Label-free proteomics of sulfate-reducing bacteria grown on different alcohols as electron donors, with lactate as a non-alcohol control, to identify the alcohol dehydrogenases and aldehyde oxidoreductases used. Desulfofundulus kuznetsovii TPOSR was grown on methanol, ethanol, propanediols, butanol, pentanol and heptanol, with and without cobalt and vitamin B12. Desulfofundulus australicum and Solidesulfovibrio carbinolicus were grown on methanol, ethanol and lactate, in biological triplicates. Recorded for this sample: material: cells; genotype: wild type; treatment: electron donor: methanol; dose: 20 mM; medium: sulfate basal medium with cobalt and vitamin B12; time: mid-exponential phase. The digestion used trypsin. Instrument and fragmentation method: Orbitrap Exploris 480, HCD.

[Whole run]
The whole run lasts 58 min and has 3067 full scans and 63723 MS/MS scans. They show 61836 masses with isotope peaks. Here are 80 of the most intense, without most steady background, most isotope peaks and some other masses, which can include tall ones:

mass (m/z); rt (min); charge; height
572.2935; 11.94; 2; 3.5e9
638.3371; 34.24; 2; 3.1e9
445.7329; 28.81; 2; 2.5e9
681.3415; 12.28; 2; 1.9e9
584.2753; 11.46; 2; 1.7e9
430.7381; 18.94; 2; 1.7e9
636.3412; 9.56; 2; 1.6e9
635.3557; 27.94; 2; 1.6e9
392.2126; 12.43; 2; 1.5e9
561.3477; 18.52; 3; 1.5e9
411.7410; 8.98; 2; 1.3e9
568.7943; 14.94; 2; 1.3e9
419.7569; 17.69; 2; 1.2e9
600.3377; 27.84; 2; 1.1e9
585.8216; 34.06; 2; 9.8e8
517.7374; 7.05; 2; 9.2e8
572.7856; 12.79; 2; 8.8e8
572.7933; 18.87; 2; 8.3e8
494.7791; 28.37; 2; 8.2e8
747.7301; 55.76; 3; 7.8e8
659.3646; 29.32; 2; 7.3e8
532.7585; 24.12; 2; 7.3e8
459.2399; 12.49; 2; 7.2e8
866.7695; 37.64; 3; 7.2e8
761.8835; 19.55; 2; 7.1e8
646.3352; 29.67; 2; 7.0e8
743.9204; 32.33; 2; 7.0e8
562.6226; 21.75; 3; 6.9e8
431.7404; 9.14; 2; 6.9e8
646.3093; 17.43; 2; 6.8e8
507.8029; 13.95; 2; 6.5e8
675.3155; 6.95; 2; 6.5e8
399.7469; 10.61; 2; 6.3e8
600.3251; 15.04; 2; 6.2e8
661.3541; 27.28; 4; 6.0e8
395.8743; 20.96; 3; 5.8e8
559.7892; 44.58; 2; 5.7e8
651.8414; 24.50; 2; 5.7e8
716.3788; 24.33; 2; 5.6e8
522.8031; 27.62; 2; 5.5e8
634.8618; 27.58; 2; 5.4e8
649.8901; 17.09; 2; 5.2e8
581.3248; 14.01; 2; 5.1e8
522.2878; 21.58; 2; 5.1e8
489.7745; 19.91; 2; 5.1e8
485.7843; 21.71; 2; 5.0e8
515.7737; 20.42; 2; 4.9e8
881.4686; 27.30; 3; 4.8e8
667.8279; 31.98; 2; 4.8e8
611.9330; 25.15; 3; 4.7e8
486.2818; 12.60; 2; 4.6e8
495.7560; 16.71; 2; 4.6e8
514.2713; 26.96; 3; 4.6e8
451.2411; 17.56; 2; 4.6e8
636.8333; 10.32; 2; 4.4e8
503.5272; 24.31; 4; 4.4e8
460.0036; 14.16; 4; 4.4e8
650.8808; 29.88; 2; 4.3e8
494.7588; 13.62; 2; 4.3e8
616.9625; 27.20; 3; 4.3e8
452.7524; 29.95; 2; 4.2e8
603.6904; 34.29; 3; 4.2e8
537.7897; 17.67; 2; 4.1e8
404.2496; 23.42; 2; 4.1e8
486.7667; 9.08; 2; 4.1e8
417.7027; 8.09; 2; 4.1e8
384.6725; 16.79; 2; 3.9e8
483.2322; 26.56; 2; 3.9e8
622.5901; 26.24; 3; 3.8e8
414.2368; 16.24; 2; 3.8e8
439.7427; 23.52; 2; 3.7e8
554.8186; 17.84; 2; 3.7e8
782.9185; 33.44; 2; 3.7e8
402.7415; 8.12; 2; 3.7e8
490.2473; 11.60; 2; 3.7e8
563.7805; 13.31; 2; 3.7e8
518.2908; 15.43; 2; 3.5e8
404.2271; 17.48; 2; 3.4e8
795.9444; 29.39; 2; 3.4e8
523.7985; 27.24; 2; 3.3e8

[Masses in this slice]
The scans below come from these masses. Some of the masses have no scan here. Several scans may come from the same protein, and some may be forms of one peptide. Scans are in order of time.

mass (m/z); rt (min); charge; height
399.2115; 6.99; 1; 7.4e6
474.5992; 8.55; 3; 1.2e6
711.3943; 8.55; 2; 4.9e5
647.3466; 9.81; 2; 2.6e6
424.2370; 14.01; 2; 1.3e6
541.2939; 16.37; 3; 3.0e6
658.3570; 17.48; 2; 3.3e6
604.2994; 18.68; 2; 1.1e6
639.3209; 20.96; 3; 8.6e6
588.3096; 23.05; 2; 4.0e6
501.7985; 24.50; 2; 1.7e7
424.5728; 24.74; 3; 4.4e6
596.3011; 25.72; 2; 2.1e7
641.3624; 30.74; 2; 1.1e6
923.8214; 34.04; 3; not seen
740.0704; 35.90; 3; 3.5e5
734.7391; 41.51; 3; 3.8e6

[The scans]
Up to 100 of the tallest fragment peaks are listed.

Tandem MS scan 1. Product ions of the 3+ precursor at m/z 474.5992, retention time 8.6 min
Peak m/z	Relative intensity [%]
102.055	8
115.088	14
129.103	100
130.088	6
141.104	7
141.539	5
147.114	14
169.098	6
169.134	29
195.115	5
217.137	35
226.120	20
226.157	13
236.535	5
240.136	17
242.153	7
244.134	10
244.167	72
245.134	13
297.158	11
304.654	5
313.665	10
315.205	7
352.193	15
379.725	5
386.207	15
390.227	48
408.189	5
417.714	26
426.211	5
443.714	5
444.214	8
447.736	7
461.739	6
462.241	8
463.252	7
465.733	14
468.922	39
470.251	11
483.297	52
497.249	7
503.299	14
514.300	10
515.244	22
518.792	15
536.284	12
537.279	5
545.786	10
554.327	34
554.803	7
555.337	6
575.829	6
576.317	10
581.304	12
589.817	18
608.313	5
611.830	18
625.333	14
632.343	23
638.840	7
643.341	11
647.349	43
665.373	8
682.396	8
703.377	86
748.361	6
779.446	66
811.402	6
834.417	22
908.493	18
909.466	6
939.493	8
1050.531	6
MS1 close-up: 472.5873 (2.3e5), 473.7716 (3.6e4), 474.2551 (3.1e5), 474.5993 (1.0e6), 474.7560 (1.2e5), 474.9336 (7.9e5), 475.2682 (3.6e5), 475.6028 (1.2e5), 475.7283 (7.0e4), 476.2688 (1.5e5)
Fragment assignments:
* 147.11 = y1
* 244.17 = y2
* 315.21 = y3
* 483.30 = y5
* 242.15 = y5++
* 554.33 = y6
* 682.40 = y7
* 779.45 = y8
* 390.23 = y8++
* 908.49 = y9
* 518.79 = y10++
* 576.32 = y11++
* 611.83 = y12++
* 647.35 = y13++
* 386.21 = b4
* 514.30 = b5
* 643.34 = b6
* 939.49 = b9
* 470.25 = b9++
* 589.82 = b12++
* 129.10 = y1-H2O
* 130.09 = y1-NH3
* 226.16 = y2-H2O
* 665.37 = y7-NH3
* 638.84 = y13-NH3++
* 625.33 = b6-H2O
* 313.67 = b6-NH3++
* 426.21 = b8-NH3++
* 461.74 = b9-NH3++
* 545.79 = b11-NH3++
* 581.30 = b12-NH3++
* 468.92 = parent-NH3+++
* 141.10 = internal AP-CO
* 169.10 = internal AP
* 226.12 = internal PQ
* 240.14 = internal APA
* 297.16 = internal PQA
* 444.21 = internal ADKE
* 536.28 = internal PQAPAA
* 102.06 = imm. E
Match: KAADKEPQAPAAPK (firm)

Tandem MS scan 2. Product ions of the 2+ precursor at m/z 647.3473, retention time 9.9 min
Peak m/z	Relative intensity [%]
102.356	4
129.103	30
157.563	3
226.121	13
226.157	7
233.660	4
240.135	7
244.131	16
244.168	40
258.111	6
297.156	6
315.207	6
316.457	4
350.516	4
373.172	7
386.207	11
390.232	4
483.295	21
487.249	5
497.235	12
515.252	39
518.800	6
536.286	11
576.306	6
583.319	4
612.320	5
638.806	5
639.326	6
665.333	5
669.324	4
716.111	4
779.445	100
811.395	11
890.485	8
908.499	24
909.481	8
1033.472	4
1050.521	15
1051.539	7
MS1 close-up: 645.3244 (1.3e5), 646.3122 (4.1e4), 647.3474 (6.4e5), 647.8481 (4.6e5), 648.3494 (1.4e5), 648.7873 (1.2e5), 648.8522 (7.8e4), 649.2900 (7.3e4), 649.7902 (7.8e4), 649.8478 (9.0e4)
Against scan 1, this peptide measures about 128.10 Da lighter. Shared peaks include scan 1's y2, y3, y5, y8, y8++, y9, y10++ and y11++. Shifted by that mass: that scan's b4 to 258.11 (b3 here), b5 to 386.21 (b4 here), b6 to 515.25 (b5 here), b9 to 811.40 (b8 here).
Fragment assignments:
* 244.17 = y2
* 315.21 = y3
* 483.30 = y5
* 779.45 = y8
* 390.23 = y8++
* 908.50 = y9
* 518.80 = y10++
* 576.31 = y11++
* 258.11 = b3
* 386.21 = b4
* 515.25 = b5
* 811.40 = b8
* 1050.52 = b11
* 129.10 = y1-H2O
* 226.16 = y2-H2O
* 890.49 = y9-H2O
* 497.24 = b5-H2O
* 226.12 = internal PQ
* 240.14 = internal APA
* 244.13 = internal DK
* 297.16 = internal PQA
* 373.17 = internal DKE
* 536.29 = internal PQAPAA
Match: AADKEPQAPAAPK (firm)

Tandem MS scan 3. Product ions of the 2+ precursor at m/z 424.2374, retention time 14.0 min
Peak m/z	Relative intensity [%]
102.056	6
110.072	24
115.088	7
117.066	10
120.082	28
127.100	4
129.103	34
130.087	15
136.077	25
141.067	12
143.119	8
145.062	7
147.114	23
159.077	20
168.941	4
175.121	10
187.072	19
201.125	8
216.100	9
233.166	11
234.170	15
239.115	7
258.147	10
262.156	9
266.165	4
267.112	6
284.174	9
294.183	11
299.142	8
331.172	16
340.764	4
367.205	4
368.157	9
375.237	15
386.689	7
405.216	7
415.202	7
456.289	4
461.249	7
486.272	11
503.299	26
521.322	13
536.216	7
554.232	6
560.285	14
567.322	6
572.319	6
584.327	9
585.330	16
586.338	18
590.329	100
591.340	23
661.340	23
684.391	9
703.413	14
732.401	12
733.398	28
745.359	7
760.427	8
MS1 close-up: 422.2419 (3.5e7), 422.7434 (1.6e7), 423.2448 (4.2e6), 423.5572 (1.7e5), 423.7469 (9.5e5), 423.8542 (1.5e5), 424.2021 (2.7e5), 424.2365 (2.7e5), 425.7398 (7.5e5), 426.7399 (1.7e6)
Fragment assignments:
* 175.12 = y1
* 262.16 = y2
* 375.24 = y3
* 503.30 = y4
* 590.33 = y5
* 703.41 = y6
* 760.43 = y7
* 145.06 = b2
* 258.15 = b3
* 486.27 = y4-NH3
* 572.32 = y5-H2O
* 117.07 = a2
Match: SGLSQISR (firm)

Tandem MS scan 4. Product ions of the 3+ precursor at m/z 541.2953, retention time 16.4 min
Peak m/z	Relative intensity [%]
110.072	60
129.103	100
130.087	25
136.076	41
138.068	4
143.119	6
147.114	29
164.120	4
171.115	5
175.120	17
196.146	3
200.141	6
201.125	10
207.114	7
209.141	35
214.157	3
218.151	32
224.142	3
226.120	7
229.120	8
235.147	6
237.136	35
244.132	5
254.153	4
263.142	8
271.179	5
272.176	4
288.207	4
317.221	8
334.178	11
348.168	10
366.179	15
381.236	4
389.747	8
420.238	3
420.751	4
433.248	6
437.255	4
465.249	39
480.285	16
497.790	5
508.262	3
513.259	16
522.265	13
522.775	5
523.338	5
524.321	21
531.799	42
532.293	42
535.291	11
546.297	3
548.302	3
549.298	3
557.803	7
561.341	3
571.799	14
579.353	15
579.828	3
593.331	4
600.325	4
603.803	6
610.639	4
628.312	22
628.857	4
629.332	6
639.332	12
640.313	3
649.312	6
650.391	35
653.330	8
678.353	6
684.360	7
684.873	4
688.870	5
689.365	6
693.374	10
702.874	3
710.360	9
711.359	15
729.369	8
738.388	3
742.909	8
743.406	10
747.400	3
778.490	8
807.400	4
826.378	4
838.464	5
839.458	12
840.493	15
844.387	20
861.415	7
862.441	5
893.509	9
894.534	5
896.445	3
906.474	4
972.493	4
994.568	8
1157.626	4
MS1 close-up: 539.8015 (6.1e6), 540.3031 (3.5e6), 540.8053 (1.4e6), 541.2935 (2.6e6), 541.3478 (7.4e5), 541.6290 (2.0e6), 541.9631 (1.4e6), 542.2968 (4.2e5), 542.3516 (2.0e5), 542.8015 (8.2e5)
Fragment assignments:
* 147.11 = y1
* 218.15 = y2
* 317.22 = y3
* 480.29 = y4
* 579.35 = y5
* 650.39 = y6
* 778.49 = y7
* 389.75 = y7++
* 893.51 = y8
* 994.57 = y9
* 497.79 = y9++
* 1157.63 = y10
* 628.86 = y11++
* 693.37 = y12++
* 742.91 = y13++
* 237.14 = b2
* 366.18 = b3
* 465.25 = b4
* 628.31 = b5
* 729.37 = b6
* 844.39 = b7
* 972.49 = b8
* 522.27 = b9++
* 571.80 = b10++
* 653.33 = b11++
* 702.87 = b12++
* 738.39 = b13++
* 129.10 = y1-H2O
* 130.09 = y1-NH3
* 200.14 = y2-H2O
* 201.13 = y2-NH3
* 381.24 = y7-NH3++
* 684.36 = y12-H2O++
* 348.17 = b3-H2O
* 711.36 = b6-H2O
* 826.38 = b7-H2O
* 513.26 = b9-H2O++
* 209.14 = a2
* 437.26 = a4
* 535.29 = parent-H2O+++
* 143.12 = internal AV-CO
* 171.12 = internal AV
* 229.12 = internal VE
* 235.15 = internal VY-CO
* 244.13 = internal DK
* 263.14 = internal VY
* 334.18 = internal AVY
* 433.25 = internal AVYV
* 110.07 = imm. H
* 136.08 = imm. Y
* 743.41 = y13++ iso1
Match: HVEVYTDKAVYVAK (firm)

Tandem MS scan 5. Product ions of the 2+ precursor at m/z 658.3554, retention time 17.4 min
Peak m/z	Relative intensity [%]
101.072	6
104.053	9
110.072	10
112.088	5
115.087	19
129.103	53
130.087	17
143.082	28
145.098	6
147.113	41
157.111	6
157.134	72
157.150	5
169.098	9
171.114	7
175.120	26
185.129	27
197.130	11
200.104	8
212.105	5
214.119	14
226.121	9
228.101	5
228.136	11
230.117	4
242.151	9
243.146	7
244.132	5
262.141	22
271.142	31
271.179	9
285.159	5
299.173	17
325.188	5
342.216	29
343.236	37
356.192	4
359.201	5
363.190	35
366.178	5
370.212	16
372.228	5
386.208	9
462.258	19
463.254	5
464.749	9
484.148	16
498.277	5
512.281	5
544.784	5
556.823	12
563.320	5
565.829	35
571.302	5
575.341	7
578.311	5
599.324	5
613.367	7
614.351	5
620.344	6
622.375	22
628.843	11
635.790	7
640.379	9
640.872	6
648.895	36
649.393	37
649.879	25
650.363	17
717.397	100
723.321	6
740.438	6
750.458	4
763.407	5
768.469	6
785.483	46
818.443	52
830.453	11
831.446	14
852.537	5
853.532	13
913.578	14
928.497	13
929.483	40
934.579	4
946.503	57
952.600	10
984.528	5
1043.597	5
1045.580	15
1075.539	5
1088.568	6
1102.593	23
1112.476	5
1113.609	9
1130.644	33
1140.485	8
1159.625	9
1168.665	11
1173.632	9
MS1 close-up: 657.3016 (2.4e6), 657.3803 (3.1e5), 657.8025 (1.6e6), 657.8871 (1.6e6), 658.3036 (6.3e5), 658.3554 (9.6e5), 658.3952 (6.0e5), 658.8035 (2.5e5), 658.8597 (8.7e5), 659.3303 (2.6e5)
Fragment assignments:
* 147.11 = y1
* 343.24 = y3
* 563.32 = y5
* 620.34 = y6
* 717.40 = y7
* 359.20 = y7++
* 818.44 = y8
* 946.50 = y9
* 1045.58 = y10
* 1102.59 = y11
* 1173.63 = y12
* 143.08 = b2
* 214.12 = b3
* 271.14 = b4
* 370.21 = b5
* 599.32 = b7
* 129.10 = y1-H2O
* 130.09 = y1-NH3
* 928.50 = y9-H2O
* 929.48 = y9-NH3
* 464.75 = y9-H2O++
* 578.31 = y12-H2O++
* 115.09 = a2
* 243.15 = a4
* 342.22 = a5
* 200.10 = internal AAG
* 212.11 = internal PGG
* 228.14 = internal AGV
* 285.16 = internal GVQ
* 299.17 = internal AAGV
* 356.19 = internal AGVQ
* 386.21 = internal GVQT
* 101.07 = imm. Q
Match: AAAGVQTPGGYPVK (firm)

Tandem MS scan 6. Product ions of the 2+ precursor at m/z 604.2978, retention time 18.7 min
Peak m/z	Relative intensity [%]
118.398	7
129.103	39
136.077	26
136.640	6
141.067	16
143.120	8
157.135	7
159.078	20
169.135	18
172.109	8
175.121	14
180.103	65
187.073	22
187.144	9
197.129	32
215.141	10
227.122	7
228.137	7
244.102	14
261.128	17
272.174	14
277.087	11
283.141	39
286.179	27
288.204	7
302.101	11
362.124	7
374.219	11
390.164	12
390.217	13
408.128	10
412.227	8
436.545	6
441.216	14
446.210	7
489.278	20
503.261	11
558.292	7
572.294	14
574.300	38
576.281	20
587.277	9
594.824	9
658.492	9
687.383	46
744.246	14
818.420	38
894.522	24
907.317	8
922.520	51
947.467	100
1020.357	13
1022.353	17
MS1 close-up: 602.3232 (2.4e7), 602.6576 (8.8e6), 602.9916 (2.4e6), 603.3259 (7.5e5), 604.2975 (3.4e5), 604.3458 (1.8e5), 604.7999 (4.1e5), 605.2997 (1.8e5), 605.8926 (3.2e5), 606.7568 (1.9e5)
Fragment assignments:
* 175.12 = y1
* 374.22 = y3
* 503.26 = y4
* 574.30 = y5
* 687.38 = y6
* 818.42 = y7
* 947.47 = y8
* 261.13 = b2
* 197.13 = b2-CH4SO
* 408.13 = internal M(+15.99)EM
Match: LM(+15.99)EMIAEQAR (firm)

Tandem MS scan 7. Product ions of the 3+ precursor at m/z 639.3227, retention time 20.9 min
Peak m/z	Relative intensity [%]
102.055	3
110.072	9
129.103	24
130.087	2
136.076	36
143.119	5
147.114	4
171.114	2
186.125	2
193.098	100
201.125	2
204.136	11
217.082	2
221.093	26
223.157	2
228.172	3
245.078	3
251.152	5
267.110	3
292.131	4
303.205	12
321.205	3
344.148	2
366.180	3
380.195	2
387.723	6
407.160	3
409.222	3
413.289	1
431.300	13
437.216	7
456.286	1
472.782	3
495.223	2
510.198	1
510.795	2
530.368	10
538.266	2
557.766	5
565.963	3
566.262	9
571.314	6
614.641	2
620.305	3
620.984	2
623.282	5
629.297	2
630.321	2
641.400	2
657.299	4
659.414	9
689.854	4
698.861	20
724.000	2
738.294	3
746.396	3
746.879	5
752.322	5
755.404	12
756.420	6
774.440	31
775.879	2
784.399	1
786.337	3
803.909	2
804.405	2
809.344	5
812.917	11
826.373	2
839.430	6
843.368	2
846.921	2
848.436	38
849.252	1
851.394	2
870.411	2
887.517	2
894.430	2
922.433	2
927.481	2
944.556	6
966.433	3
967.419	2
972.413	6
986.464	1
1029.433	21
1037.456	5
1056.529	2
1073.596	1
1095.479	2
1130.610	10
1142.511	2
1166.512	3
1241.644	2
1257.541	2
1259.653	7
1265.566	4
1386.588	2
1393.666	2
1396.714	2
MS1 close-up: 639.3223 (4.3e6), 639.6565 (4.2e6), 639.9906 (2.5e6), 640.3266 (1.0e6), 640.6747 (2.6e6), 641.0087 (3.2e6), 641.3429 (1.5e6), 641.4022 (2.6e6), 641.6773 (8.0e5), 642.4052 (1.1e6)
Fragment assignments:
* 147.11 = y1
* 204.14 = y2
* 303.21 = y3
* 431.30 = y4
* 530.37 = y5
* 659.41 = y6
* 774.44 = y7
* 387.72 = y7++
* 887.52 = y8
* 1073.60 = y10
* 1130.61 = y11
* 1259.65 = y12
* 1396.71 = y13
* 698.86 = y13++
* 755.40 = y14++
* 812.92 = y15++
* 848.44 = y16++
* 565.96 = y16+++
* 221.09 = b2
* 292.13 = b3
* 407.16 = b4
* 657.30 = b6
* 843.37 = b8
* 972.41 = b9
* 1029.43 = b10
* 1142.51 = b11
* 1257.54 = b12
* 1386.59 = b13
* 129.10 = y1-H2O
* 130.09 = y1-NH3
* 186.13 = y2-H2O
* 413.29 = y4-H2O
* 641.40 = y6-H2O
* 321.21 = y6-H2O++
* 1241.64 = y12-H2O
* 689.85 = y13-H2O++
* 746.40 = y14-H2O++
* 803.91 = y15-H2O++
* 804.41 = y15-NH3++
* 839.43 = y16-H2O++
* 193.10 = a2
* 143.12 = internal GI-CO
* 171.11 = internal GI
* 217.08 = internal DE-CO
* 223.16 = internal IH-CO
* 228.17 = internal VK
* 245.08 = internal DE
* 251.15 = internal IH
* 267.11 = internal HE
* 344.15 = internal DEV
* 366.18 = internal DIH
* 380.20 = internal IHE
* 437.22 = internal ADIH
* 456.29 = internal EVKV
* 495.22 = internal DIHE
* 102.06 = imm. E
* 110.07 = imm. H
* 136.08 = imm. Y
Match: GYADIHEGEGIDEVKVGK (firm)

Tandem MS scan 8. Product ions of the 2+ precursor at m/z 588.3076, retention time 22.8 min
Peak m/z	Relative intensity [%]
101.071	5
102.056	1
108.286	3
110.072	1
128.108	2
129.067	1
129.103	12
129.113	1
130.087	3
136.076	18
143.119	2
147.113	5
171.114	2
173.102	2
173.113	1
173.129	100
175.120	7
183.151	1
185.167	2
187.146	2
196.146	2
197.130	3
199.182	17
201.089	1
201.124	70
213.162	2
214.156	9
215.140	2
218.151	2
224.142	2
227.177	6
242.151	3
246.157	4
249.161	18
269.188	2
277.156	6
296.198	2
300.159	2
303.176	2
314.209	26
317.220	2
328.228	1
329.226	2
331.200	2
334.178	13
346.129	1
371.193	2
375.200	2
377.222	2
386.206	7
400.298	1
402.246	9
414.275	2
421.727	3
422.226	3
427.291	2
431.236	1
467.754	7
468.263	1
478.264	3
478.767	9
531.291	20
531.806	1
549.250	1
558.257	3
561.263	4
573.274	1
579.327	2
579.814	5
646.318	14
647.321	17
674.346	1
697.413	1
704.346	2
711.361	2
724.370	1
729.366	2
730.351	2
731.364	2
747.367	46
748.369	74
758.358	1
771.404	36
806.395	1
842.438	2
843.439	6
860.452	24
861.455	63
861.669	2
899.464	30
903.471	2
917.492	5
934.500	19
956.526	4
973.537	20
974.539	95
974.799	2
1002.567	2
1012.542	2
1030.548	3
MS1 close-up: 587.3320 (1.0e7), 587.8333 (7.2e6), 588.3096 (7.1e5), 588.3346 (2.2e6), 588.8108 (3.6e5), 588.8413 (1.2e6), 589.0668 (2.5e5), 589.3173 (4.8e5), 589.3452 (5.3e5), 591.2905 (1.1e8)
Fragment assignments:
* 175.12 = y1
* 246.16 = y2
* 375.20 = y3
* 561.26 = y5
* 674.35 = y6
* 771.40 = y7
* 386.21 = y7++
* 842.44 = y8
* 421.73 = y8++
* 899.46 = y9
* 1012.54 = y10
* 277.16 = b2
* 334.18 = b3
* 249.16 = a2
* 102.06 = imm. E
* 129.11 = imm. R
* 136.08 = imm. Y
Match: YLGAPLGEEAR (firm)

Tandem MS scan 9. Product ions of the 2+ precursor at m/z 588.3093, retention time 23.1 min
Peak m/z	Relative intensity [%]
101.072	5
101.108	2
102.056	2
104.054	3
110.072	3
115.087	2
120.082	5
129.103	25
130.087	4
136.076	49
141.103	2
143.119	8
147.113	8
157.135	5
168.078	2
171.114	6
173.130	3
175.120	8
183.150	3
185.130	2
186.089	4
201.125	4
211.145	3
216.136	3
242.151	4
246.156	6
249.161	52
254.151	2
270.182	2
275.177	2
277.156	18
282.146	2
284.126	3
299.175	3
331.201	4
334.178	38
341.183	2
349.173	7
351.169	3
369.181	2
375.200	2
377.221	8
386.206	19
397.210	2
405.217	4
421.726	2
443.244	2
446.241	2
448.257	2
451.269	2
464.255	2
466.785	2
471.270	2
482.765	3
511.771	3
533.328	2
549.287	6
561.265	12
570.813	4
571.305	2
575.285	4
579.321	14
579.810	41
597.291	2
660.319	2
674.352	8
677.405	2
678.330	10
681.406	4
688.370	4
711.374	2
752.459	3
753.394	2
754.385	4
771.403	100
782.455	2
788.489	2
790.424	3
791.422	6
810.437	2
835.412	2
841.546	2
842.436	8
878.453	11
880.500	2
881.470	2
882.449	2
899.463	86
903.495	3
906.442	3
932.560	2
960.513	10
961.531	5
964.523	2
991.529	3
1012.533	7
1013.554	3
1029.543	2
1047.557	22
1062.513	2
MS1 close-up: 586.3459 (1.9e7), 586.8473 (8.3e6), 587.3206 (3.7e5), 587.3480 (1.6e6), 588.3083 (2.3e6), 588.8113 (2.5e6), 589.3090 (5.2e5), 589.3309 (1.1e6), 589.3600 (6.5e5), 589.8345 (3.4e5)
The same precursor as scan 8 and at about the same time. The peaks in common include that scan's y3, y5, y6, y7, y7++, y8, y8++ and y9.
Fragment assignments:
* 175.12 = y1
* 246.16 = y2
* 375.20 = y3
* 561.27 = y5
* 674.35 = y6
* 771.40 = y7
* 386.21 = y7++
* 842.44 = y8
* 421.73 = y8++
* 899.46 = y9
* 277.16 = b2
* 334.18 = b3
* 405.22 = b4
* 753.39 = y7-H2O
* 754.39 = y7-NH3
* 249.16 = a2
* 377.22 = a4
* 143.12 = internal LG-CO
* 171.11 = internal LG
* 183.15 = internal PL-CO
* 211.15 = internal PL
* 242.15 = internal LGA
* 397.21 = internal PLGE
* 597.29 = internal PLGEEA
* 102.06 = imm. E
* 136.08 = imm. Y
Match: YLGAPLGEEAR (firm)

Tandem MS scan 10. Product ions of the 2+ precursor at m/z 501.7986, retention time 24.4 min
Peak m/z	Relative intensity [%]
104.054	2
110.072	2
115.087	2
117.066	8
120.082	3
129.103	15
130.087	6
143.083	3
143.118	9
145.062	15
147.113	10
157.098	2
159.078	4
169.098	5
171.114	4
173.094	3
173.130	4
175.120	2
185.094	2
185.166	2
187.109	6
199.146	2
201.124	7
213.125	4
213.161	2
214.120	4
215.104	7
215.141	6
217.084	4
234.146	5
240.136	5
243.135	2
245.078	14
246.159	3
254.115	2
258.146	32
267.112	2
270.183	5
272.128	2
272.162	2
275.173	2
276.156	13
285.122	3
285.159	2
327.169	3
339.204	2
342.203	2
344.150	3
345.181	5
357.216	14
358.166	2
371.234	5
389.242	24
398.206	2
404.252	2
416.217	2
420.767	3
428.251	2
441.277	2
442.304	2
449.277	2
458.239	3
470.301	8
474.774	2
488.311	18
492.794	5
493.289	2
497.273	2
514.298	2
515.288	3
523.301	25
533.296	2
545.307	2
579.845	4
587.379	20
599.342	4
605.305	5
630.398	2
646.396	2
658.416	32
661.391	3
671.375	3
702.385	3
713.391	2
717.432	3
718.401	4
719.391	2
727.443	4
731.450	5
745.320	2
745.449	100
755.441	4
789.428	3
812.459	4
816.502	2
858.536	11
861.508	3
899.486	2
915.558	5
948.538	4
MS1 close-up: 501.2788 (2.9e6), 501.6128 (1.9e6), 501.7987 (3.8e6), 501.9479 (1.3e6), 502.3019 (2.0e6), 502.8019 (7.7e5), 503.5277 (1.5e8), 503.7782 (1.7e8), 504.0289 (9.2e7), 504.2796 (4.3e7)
Fragment assignments:
* 147.11 = y1
* 276.16 = y2
* 389.24 = y3
* 488.31 = y4
* 587.38 = y5
* 658.42 = y6
* 745.45 = y7
* 858.54 = y8
* 915.56 = y9
* 145.06 = b2
* 258.15 = b3
* 345.18 = b4
* 416.22 = b5
* 515.29 = b6
* 727.44 = b8
* 129.10 = y1-H2O
* 130.09 = y1-NH3
* 371.23 = y3-H2O
* 470.30 = y4-H2O
* 420.77 = y8-H2O++
* 449.28 = y9-H2O++
* 240.14 = b3-H2O
* 327.17 = b4-H2O
* 398.21 = b5-H2O
* 497.27 = b6-H2O
* 117.07 = a2
* 492.79 = parent-H2O++
* 493.29 = parent-NH3++
* 143.12 = internal GL-CO
* 159.08 = internal SA
* 171.11 = internal GL
* 173.13 = internal LS-CO
* 185.17 = internal VL-CO
* 199.15 = internal VV
* 201.12 = internal LS
* 213.16 = internal VL
* 215.14 = internal LE-CO
* 243.14 = internal LE
* 270.18 = internal AVV
* 272.16 = internal LSA
* 342.20 = internal VLE
* 357.22 = internal SAVV
Match: SGLSAVVLEK (firm)
Probably co-isolated: VDELPSSIKEAVSK, charge 3, m/z 501.28; its peaks: b2 215.10, y2 234.15, b3 344.15, y4 404.25, y5 533.30, y6 661.39, y8 861.51, y9 948.54

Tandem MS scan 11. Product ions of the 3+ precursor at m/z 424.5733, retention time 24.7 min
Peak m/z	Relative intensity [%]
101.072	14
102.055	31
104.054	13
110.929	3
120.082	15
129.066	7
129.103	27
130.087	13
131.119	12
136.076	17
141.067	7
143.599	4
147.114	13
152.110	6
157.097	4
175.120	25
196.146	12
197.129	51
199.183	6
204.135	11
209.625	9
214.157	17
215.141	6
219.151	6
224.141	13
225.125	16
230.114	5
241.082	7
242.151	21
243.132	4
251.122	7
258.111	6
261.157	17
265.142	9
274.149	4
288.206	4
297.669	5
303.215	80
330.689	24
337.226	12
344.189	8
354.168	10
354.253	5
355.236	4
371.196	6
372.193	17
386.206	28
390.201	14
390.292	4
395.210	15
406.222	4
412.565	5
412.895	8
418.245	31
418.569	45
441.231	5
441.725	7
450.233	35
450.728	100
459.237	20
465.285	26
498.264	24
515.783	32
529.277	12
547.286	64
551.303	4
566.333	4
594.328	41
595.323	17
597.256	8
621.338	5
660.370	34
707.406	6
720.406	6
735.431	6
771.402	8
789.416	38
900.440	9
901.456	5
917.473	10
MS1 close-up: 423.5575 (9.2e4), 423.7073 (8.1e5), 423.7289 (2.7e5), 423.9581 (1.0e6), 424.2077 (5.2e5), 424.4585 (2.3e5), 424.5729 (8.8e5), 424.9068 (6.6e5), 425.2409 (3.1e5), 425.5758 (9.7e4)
Fragment assignments:
* 175.12 = y1
* 303.22 = y2
* 152.11 = y2++
* 418.25 = y3
* 209.63 = y3++
* 547.29 = y4
* 274.15 = y4++
* 660.37 = y5
* 330.69 = y5++
* 789.42 = y6
* 395.21 = y6++
* 917.47 = y7
* 459.24 = y7++
* 515.78 = y8++
* 344.19 = y8+++
* 242.15 = b2
* 355.24 = b3
* 143.60 = y2-NH3++
* 529.28 = y4-H2O
* 265.14 = y4-H2O++
* 771.40 = y6-H2O
* 386.21 = y6-H2O++
* 900.44 = y7-NH3
* 450.23 = y7-H2O++
* 450.73 = y7-NH3++
* 224.14 = b2-H2O
* 225.13 = b2-NH3
* 337.23 = b3-H2O
* 465.29 = b4-H2O
* 594.33 = b5-H2O
* 707.41 = b6-H2O
* 101.07 = a1
* 214.16 = a2
* 418.57 = parent-H2O+++
* 230.11 = internal QE-CO
* 258.11 = internal QE
* 371.20 = internal LQE
* 102.06 = imm. E
Match: QLLQELEDKR (firm)

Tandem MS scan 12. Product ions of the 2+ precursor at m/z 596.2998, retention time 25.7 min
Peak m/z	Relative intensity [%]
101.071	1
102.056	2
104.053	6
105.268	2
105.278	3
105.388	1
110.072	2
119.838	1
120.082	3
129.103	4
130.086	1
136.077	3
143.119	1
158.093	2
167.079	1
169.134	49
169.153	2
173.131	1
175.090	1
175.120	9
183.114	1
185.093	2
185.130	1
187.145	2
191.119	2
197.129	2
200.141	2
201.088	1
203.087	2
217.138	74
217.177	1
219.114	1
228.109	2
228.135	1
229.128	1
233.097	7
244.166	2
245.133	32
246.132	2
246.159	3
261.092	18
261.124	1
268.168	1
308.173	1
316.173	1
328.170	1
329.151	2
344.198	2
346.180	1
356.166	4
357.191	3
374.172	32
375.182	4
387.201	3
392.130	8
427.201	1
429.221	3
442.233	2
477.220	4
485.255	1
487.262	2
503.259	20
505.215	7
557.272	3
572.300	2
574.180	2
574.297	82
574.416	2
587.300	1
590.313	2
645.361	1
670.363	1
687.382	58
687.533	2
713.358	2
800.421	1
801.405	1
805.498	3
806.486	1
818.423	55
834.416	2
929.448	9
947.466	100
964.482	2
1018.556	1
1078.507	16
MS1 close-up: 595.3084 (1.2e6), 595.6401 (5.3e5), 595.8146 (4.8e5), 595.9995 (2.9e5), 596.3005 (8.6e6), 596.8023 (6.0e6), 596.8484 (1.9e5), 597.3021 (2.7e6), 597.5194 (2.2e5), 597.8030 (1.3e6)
Relative to scan 6, the neutral mass is about 16.00 Da lighter. The peaks in common include that scan's y1, y4, y5, y6, y7 and y8. Moved by the same mass: that scan's b2 to 245.13.
Fragment assignments:
* 175.12 = y1
* 246.16 = y2
* 503.26 = y4
* 574.30 = y5
* 687.38 = y6
* 344.20 = y6++
* 818.42 = y7
* 947.47 = y8
* 1078.51 = y9
* 245.13 = b2
* 374.17 = b3
* 505.22 = b4
* 158.09 = y1-NH3
* 229.13 = y2-NH3
* 357.19 = y3-NH3
* 557.27 = y5-NH3
* 929.45 = y8-H2O
* 356.17 = b3-H2O
* 217.14 = a2
* 346.18 = a3
* 477.22 = a4
* 185.13 = internal IA
* 201.09 = internal AE
* 233.10 = internal ME-CO
* 261.09 = internal ME
* 392.13 = internal MEM
* 442.23 = internal IAEQ
* 101.07 = imm. Q
* 102.06 = imm. E
* 104.05 = imm. M
Match: LMEMIAEQAR (firm)

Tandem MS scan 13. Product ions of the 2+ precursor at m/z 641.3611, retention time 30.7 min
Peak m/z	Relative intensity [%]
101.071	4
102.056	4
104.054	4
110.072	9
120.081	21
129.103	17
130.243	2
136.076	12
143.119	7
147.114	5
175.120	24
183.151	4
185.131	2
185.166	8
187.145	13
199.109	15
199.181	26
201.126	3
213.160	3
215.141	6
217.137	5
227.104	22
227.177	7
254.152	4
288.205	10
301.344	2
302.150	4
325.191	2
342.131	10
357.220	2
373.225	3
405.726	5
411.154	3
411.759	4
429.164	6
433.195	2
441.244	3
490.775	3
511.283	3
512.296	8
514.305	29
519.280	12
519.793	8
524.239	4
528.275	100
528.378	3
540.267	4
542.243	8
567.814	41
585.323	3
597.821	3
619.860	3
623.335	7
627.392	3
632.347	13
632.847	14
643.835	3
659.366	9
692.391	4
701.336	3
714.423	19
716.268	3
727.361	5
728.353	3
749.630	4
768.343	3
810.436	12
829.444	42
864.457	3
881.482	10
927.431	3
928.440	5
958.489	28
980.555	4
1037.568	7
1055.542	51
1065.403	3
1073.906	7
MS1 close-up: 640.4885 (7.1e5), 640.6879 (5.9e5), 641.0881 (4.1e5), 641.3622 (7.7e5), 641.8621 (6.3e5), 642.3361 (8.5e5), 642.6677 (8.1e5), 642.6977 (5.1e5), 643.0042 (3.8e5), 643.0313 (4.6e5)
Fragment assignments:
* 175.12 = y1
* 288.21 = y2
* 514.31 = y4
* 627.39 = y5
* 714.42 = y6
* 829.44 = y7
* 958.49 = y8
* 1055.54 = y9
* 528.28 = y9++
* 227.18 = b2
* 199.18 = a2
* 632.35 = parent-H2O++
* 632.85 = parent-NH3++
* 199.11 = internal PE-CO
* 201.13 = internal SL
* 227.10 = internal PE
* 342.13 = internal PED
* 429.16 = internal PEDS
* 102.06 = imm. E
Match: LIPEDSLPELR (firm)

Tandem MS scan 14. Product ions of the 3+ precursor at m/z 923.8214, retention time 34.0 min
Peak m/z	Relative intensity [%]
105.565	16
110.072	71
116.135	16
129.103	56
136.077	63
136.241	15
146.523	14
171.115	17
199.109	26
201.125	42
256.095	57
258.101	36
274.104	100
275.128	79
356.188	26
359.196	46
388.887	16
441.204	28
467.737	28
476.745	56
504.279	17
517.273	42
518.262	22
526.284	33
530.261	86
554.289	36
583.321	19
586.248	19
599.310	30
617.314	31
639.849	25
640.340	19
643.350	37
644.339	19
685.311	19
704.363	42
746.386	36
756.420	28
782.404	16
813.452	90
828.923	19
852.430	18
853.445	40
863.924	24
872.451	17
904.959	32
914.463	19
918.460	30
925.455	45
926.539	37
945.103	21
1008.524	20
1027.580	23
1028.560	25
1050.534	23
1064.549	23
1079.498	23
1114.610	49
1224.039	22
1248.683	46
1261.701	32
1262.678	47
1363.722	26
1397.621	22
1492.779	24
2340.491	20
Fragment assignments:
* 530.26 = y4
* 643.35 = y5
* 756.42 = y6
* 813.45 = y7
* 926.54 = y8
* 1027.58 = y9
* 1114.61 = y10
* 1261.70 = y11
* 746.39 = y13++
* 1028.56 = y18++
* 275.13 = b2
* 617.31 = b6
* 476.75 = b9++
* 526.28 = b10++
* 639.85 = b12++
* 704.36 = b13++
* 356.19 = b3-H2O
* 599.31 = b6-H2O
* 467.74 = b9-H2O++
* 517.27 = b10-H2O++
* 171.12 = internal LG
* 201.13 = internal TV
* 359.20 = internal STLG
* 110.07 = imm. H
Match: HHVGSVPHTVINETFSTLGLLPEER (firm)

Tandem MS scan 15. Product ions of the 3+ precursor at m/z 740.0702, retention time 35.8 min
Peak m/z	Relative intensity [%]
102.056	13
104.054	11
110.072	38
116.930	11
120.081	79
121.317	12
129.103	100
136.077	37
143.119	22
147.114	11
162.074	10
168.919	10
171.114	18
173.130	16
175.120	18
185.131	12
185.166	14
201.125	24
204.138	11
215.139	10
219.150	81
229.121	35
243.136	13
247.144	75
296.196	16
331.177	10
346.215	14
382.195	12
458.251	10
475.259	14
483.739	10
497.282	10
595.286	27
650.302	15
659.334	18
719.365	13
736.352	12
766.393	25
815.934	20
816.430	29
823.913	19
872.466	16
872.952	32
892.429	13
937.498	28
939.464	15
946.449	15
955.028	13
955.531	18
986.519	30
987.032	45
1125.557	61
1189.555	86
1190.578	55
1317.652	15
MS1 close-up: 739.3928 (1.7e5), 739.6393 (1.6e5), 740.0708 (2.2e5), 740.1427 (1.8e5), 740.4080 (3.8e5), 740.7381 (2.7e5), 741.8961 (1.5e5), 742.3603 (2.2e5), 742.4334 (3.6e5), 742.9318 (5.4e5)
Fragment assignments:
* 175.12 = y1
* 650.30 = y5
* 382.20 = y6++
* 892.43 = y7
* 1189.56 = y10
* 595.29 = y10++
* 1317.65 = y11
* 659.33 = y11++
* 766.39 = y13++
* 815.93 = y14++
* 872.47 = y15++
* 986.52 = y17++
* 247.14 = b2
* 346.22 = b3
* 475.26 = b4
* 1125.56 = y10-CH4SO
* 219.15 = a2
* 173.13 = internal VT-CO
* 201.13 = internal VT
* 215.14 = internal TL
* 229.12 = internal VE
* 243.14 = internal EL
* 102.06 = imm. E
* 104.05 = imm. M
* 120.08 = imm. F
* 816.43 = y14++ iso1
Match: FVVELVTLKPAEELM(+15.99)AEQR (firm)

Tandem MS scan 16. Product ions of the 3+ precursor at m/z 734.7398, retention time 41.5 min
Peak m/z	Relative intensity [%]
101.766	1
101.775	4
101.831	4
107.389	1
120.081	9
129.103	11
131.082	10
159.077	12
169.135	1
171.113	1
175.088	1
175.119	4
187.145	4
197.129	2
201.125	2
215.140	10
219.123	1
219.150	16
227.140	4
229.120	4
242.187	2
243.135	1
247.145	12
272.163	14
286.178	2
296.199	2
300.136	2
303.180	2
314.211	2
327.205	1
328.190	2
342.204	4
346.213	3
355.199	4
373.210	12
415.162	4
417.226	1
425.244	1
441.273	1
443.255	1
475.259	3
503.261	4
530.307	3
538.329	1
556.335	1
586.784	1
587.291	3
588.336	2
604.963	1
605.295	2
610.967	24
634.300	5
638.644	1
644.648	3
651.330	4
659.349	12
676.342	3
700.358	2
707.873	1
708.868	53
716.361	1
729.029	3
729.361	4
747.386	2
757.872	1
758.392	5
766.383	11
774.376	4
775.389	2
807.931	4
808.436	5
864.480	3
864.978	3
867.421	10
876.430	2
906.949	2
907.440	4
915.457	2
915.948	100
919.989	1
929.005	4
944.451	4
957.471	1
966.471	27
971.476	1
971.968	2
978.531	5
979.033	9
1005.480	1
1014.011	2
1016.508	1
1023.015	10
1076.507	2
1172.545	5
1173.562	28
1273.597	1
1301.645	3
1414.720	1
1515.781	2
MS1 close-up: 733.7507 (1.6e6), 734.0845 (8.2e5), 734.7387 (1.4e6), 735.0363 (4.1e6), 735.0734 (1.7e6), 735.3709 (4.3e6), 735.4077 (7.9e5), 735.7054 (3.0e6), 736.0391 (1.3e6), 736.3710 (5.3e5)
Against scan 15, the neutral mass is about 15.99 Da lighter. The peaks in common include that scan's b2, b3, b4 and y1. Moved by the same mass, divided by the ion's charge: that scan's y5 to 634.30, y7 to 876.43, y10 to 1173.56, y10++ to 587.29, y11 to 1301.65.
Fragment assignments:
* 175.12 = y1
* 303.18 = y2
* 503.26 = y4
* 634.30 = y5
* 747.39 = y6
* 876.43 = y7
* 1005.48 = y8
* 1076.51 = y9
* 1173.56 = y10
* 587.29 = y10++
* 1301.65 = y11
* 651.33 = y11++
* 1414.72 = y12
* 707.87 = y12++
* 1515.78 = y13
* 758.39 = y13++
* 807.93 = y14++
* 864.48 = y15++
* 929.01 = y16++
* 978.53 = y17++
* 247.15 = b2
* 346.21 = b3
* 475.26 = b4
* 588.34 = b5
* 729.36 = y6-H2O
* 919.99 = y16-H2O++
* 219.15 = a2
* 296.20 = internal LVT-H2O
* 314.21 = internal LVT
* 328.19 = internal VVE
* 342.20 = internal VEL
* 441.27 = internal VVEL
* 443.26 = internal ELVT
* 120.08 = imm. F
* 808.44 = y14++ iso1
* 864.98 = y15++ iso1
* 979.03 = y17++ iso1
Match: FVVELVTLKPAEELMAEQR (firm)

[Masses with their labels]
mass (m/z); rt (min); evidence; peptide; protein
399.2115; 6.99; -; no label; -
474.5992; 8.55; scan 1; KAADKEPQAPAAPK; Thioredoxin reductase (A0A4P6HQA0)
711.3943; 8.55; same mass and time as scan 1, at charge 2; KAADKEPQAPAAPK; Thioredoxin reductase (A0A4P6HQA0)
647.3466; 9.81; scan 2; AADKEPQAPAAPK; Thioredoxin reductase (A0A4P6HQA0)
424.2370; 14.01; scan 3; SGLSQISR; Thioredoxin reductase (A0A4P6HQA0)
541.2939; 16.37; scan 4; HVEVYTDKAVYVAK; Thioredoxin reductase (A0A4P6HQA0)
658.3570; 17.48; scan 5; AAAGVQTPGGYPVK; Thioredoxin reductase (A0A4P6HQA0)
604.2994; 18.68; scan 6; LM(+15.99)EMIAEQAR; Thioredoxin reductase (A0A4P6HQA0)
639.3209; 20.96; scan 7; GYADIHEGEGIDEVKVGK; Thioredoxin reductase (A0A4P6HQA0)
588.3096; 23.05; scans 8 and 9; YLGAPLGEEAR; Thioredoxin reductase (A0A4P6HQA0)
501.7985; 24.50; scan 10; SGLSAVVLEK; Thioredoxin reductase (A0A4P6HQA0)
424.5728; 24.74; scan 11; QLLQELEDKR; Thioredoxin reductase (A0A4P6HQA0)
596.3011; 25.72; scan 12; LMEMIAEQAR; Thioredoxin reductase (A0A4P6HQA0)
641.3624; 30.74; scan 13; LIPEDSLPELR; Thioredoxin reductase (A0A4P6HQA0)
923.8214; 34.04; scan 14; HHVGSVPHTVINETFSTLGLLPEER; Thioredoxin reductase (A0A4P6HQA0)
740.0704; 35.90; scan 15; FVVELVTLKPAEELM(+15.99)AEQR; Thioredoxin reductase (A0A4P6HQA0)
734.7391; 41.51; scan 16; FVVELVTLKPAEELMAEQR; Thioredoxin reductase (A0A4P6HQA0)

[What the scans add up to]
- Scans 1, 2, 3, 4, 5, 6, 7, 8, 9, 10, 11, 12, 13, 14, 15 and 16: 13 peptides of Thioredoxin reductase (C3Y92_14245, A0A4P6HQA0, Solidesulfovibrio carbinolicus). These scans cover residues 11-24, 26-36, 112-122, 136-153, 201-258, 281-290 and 317-358 of its 566 residues.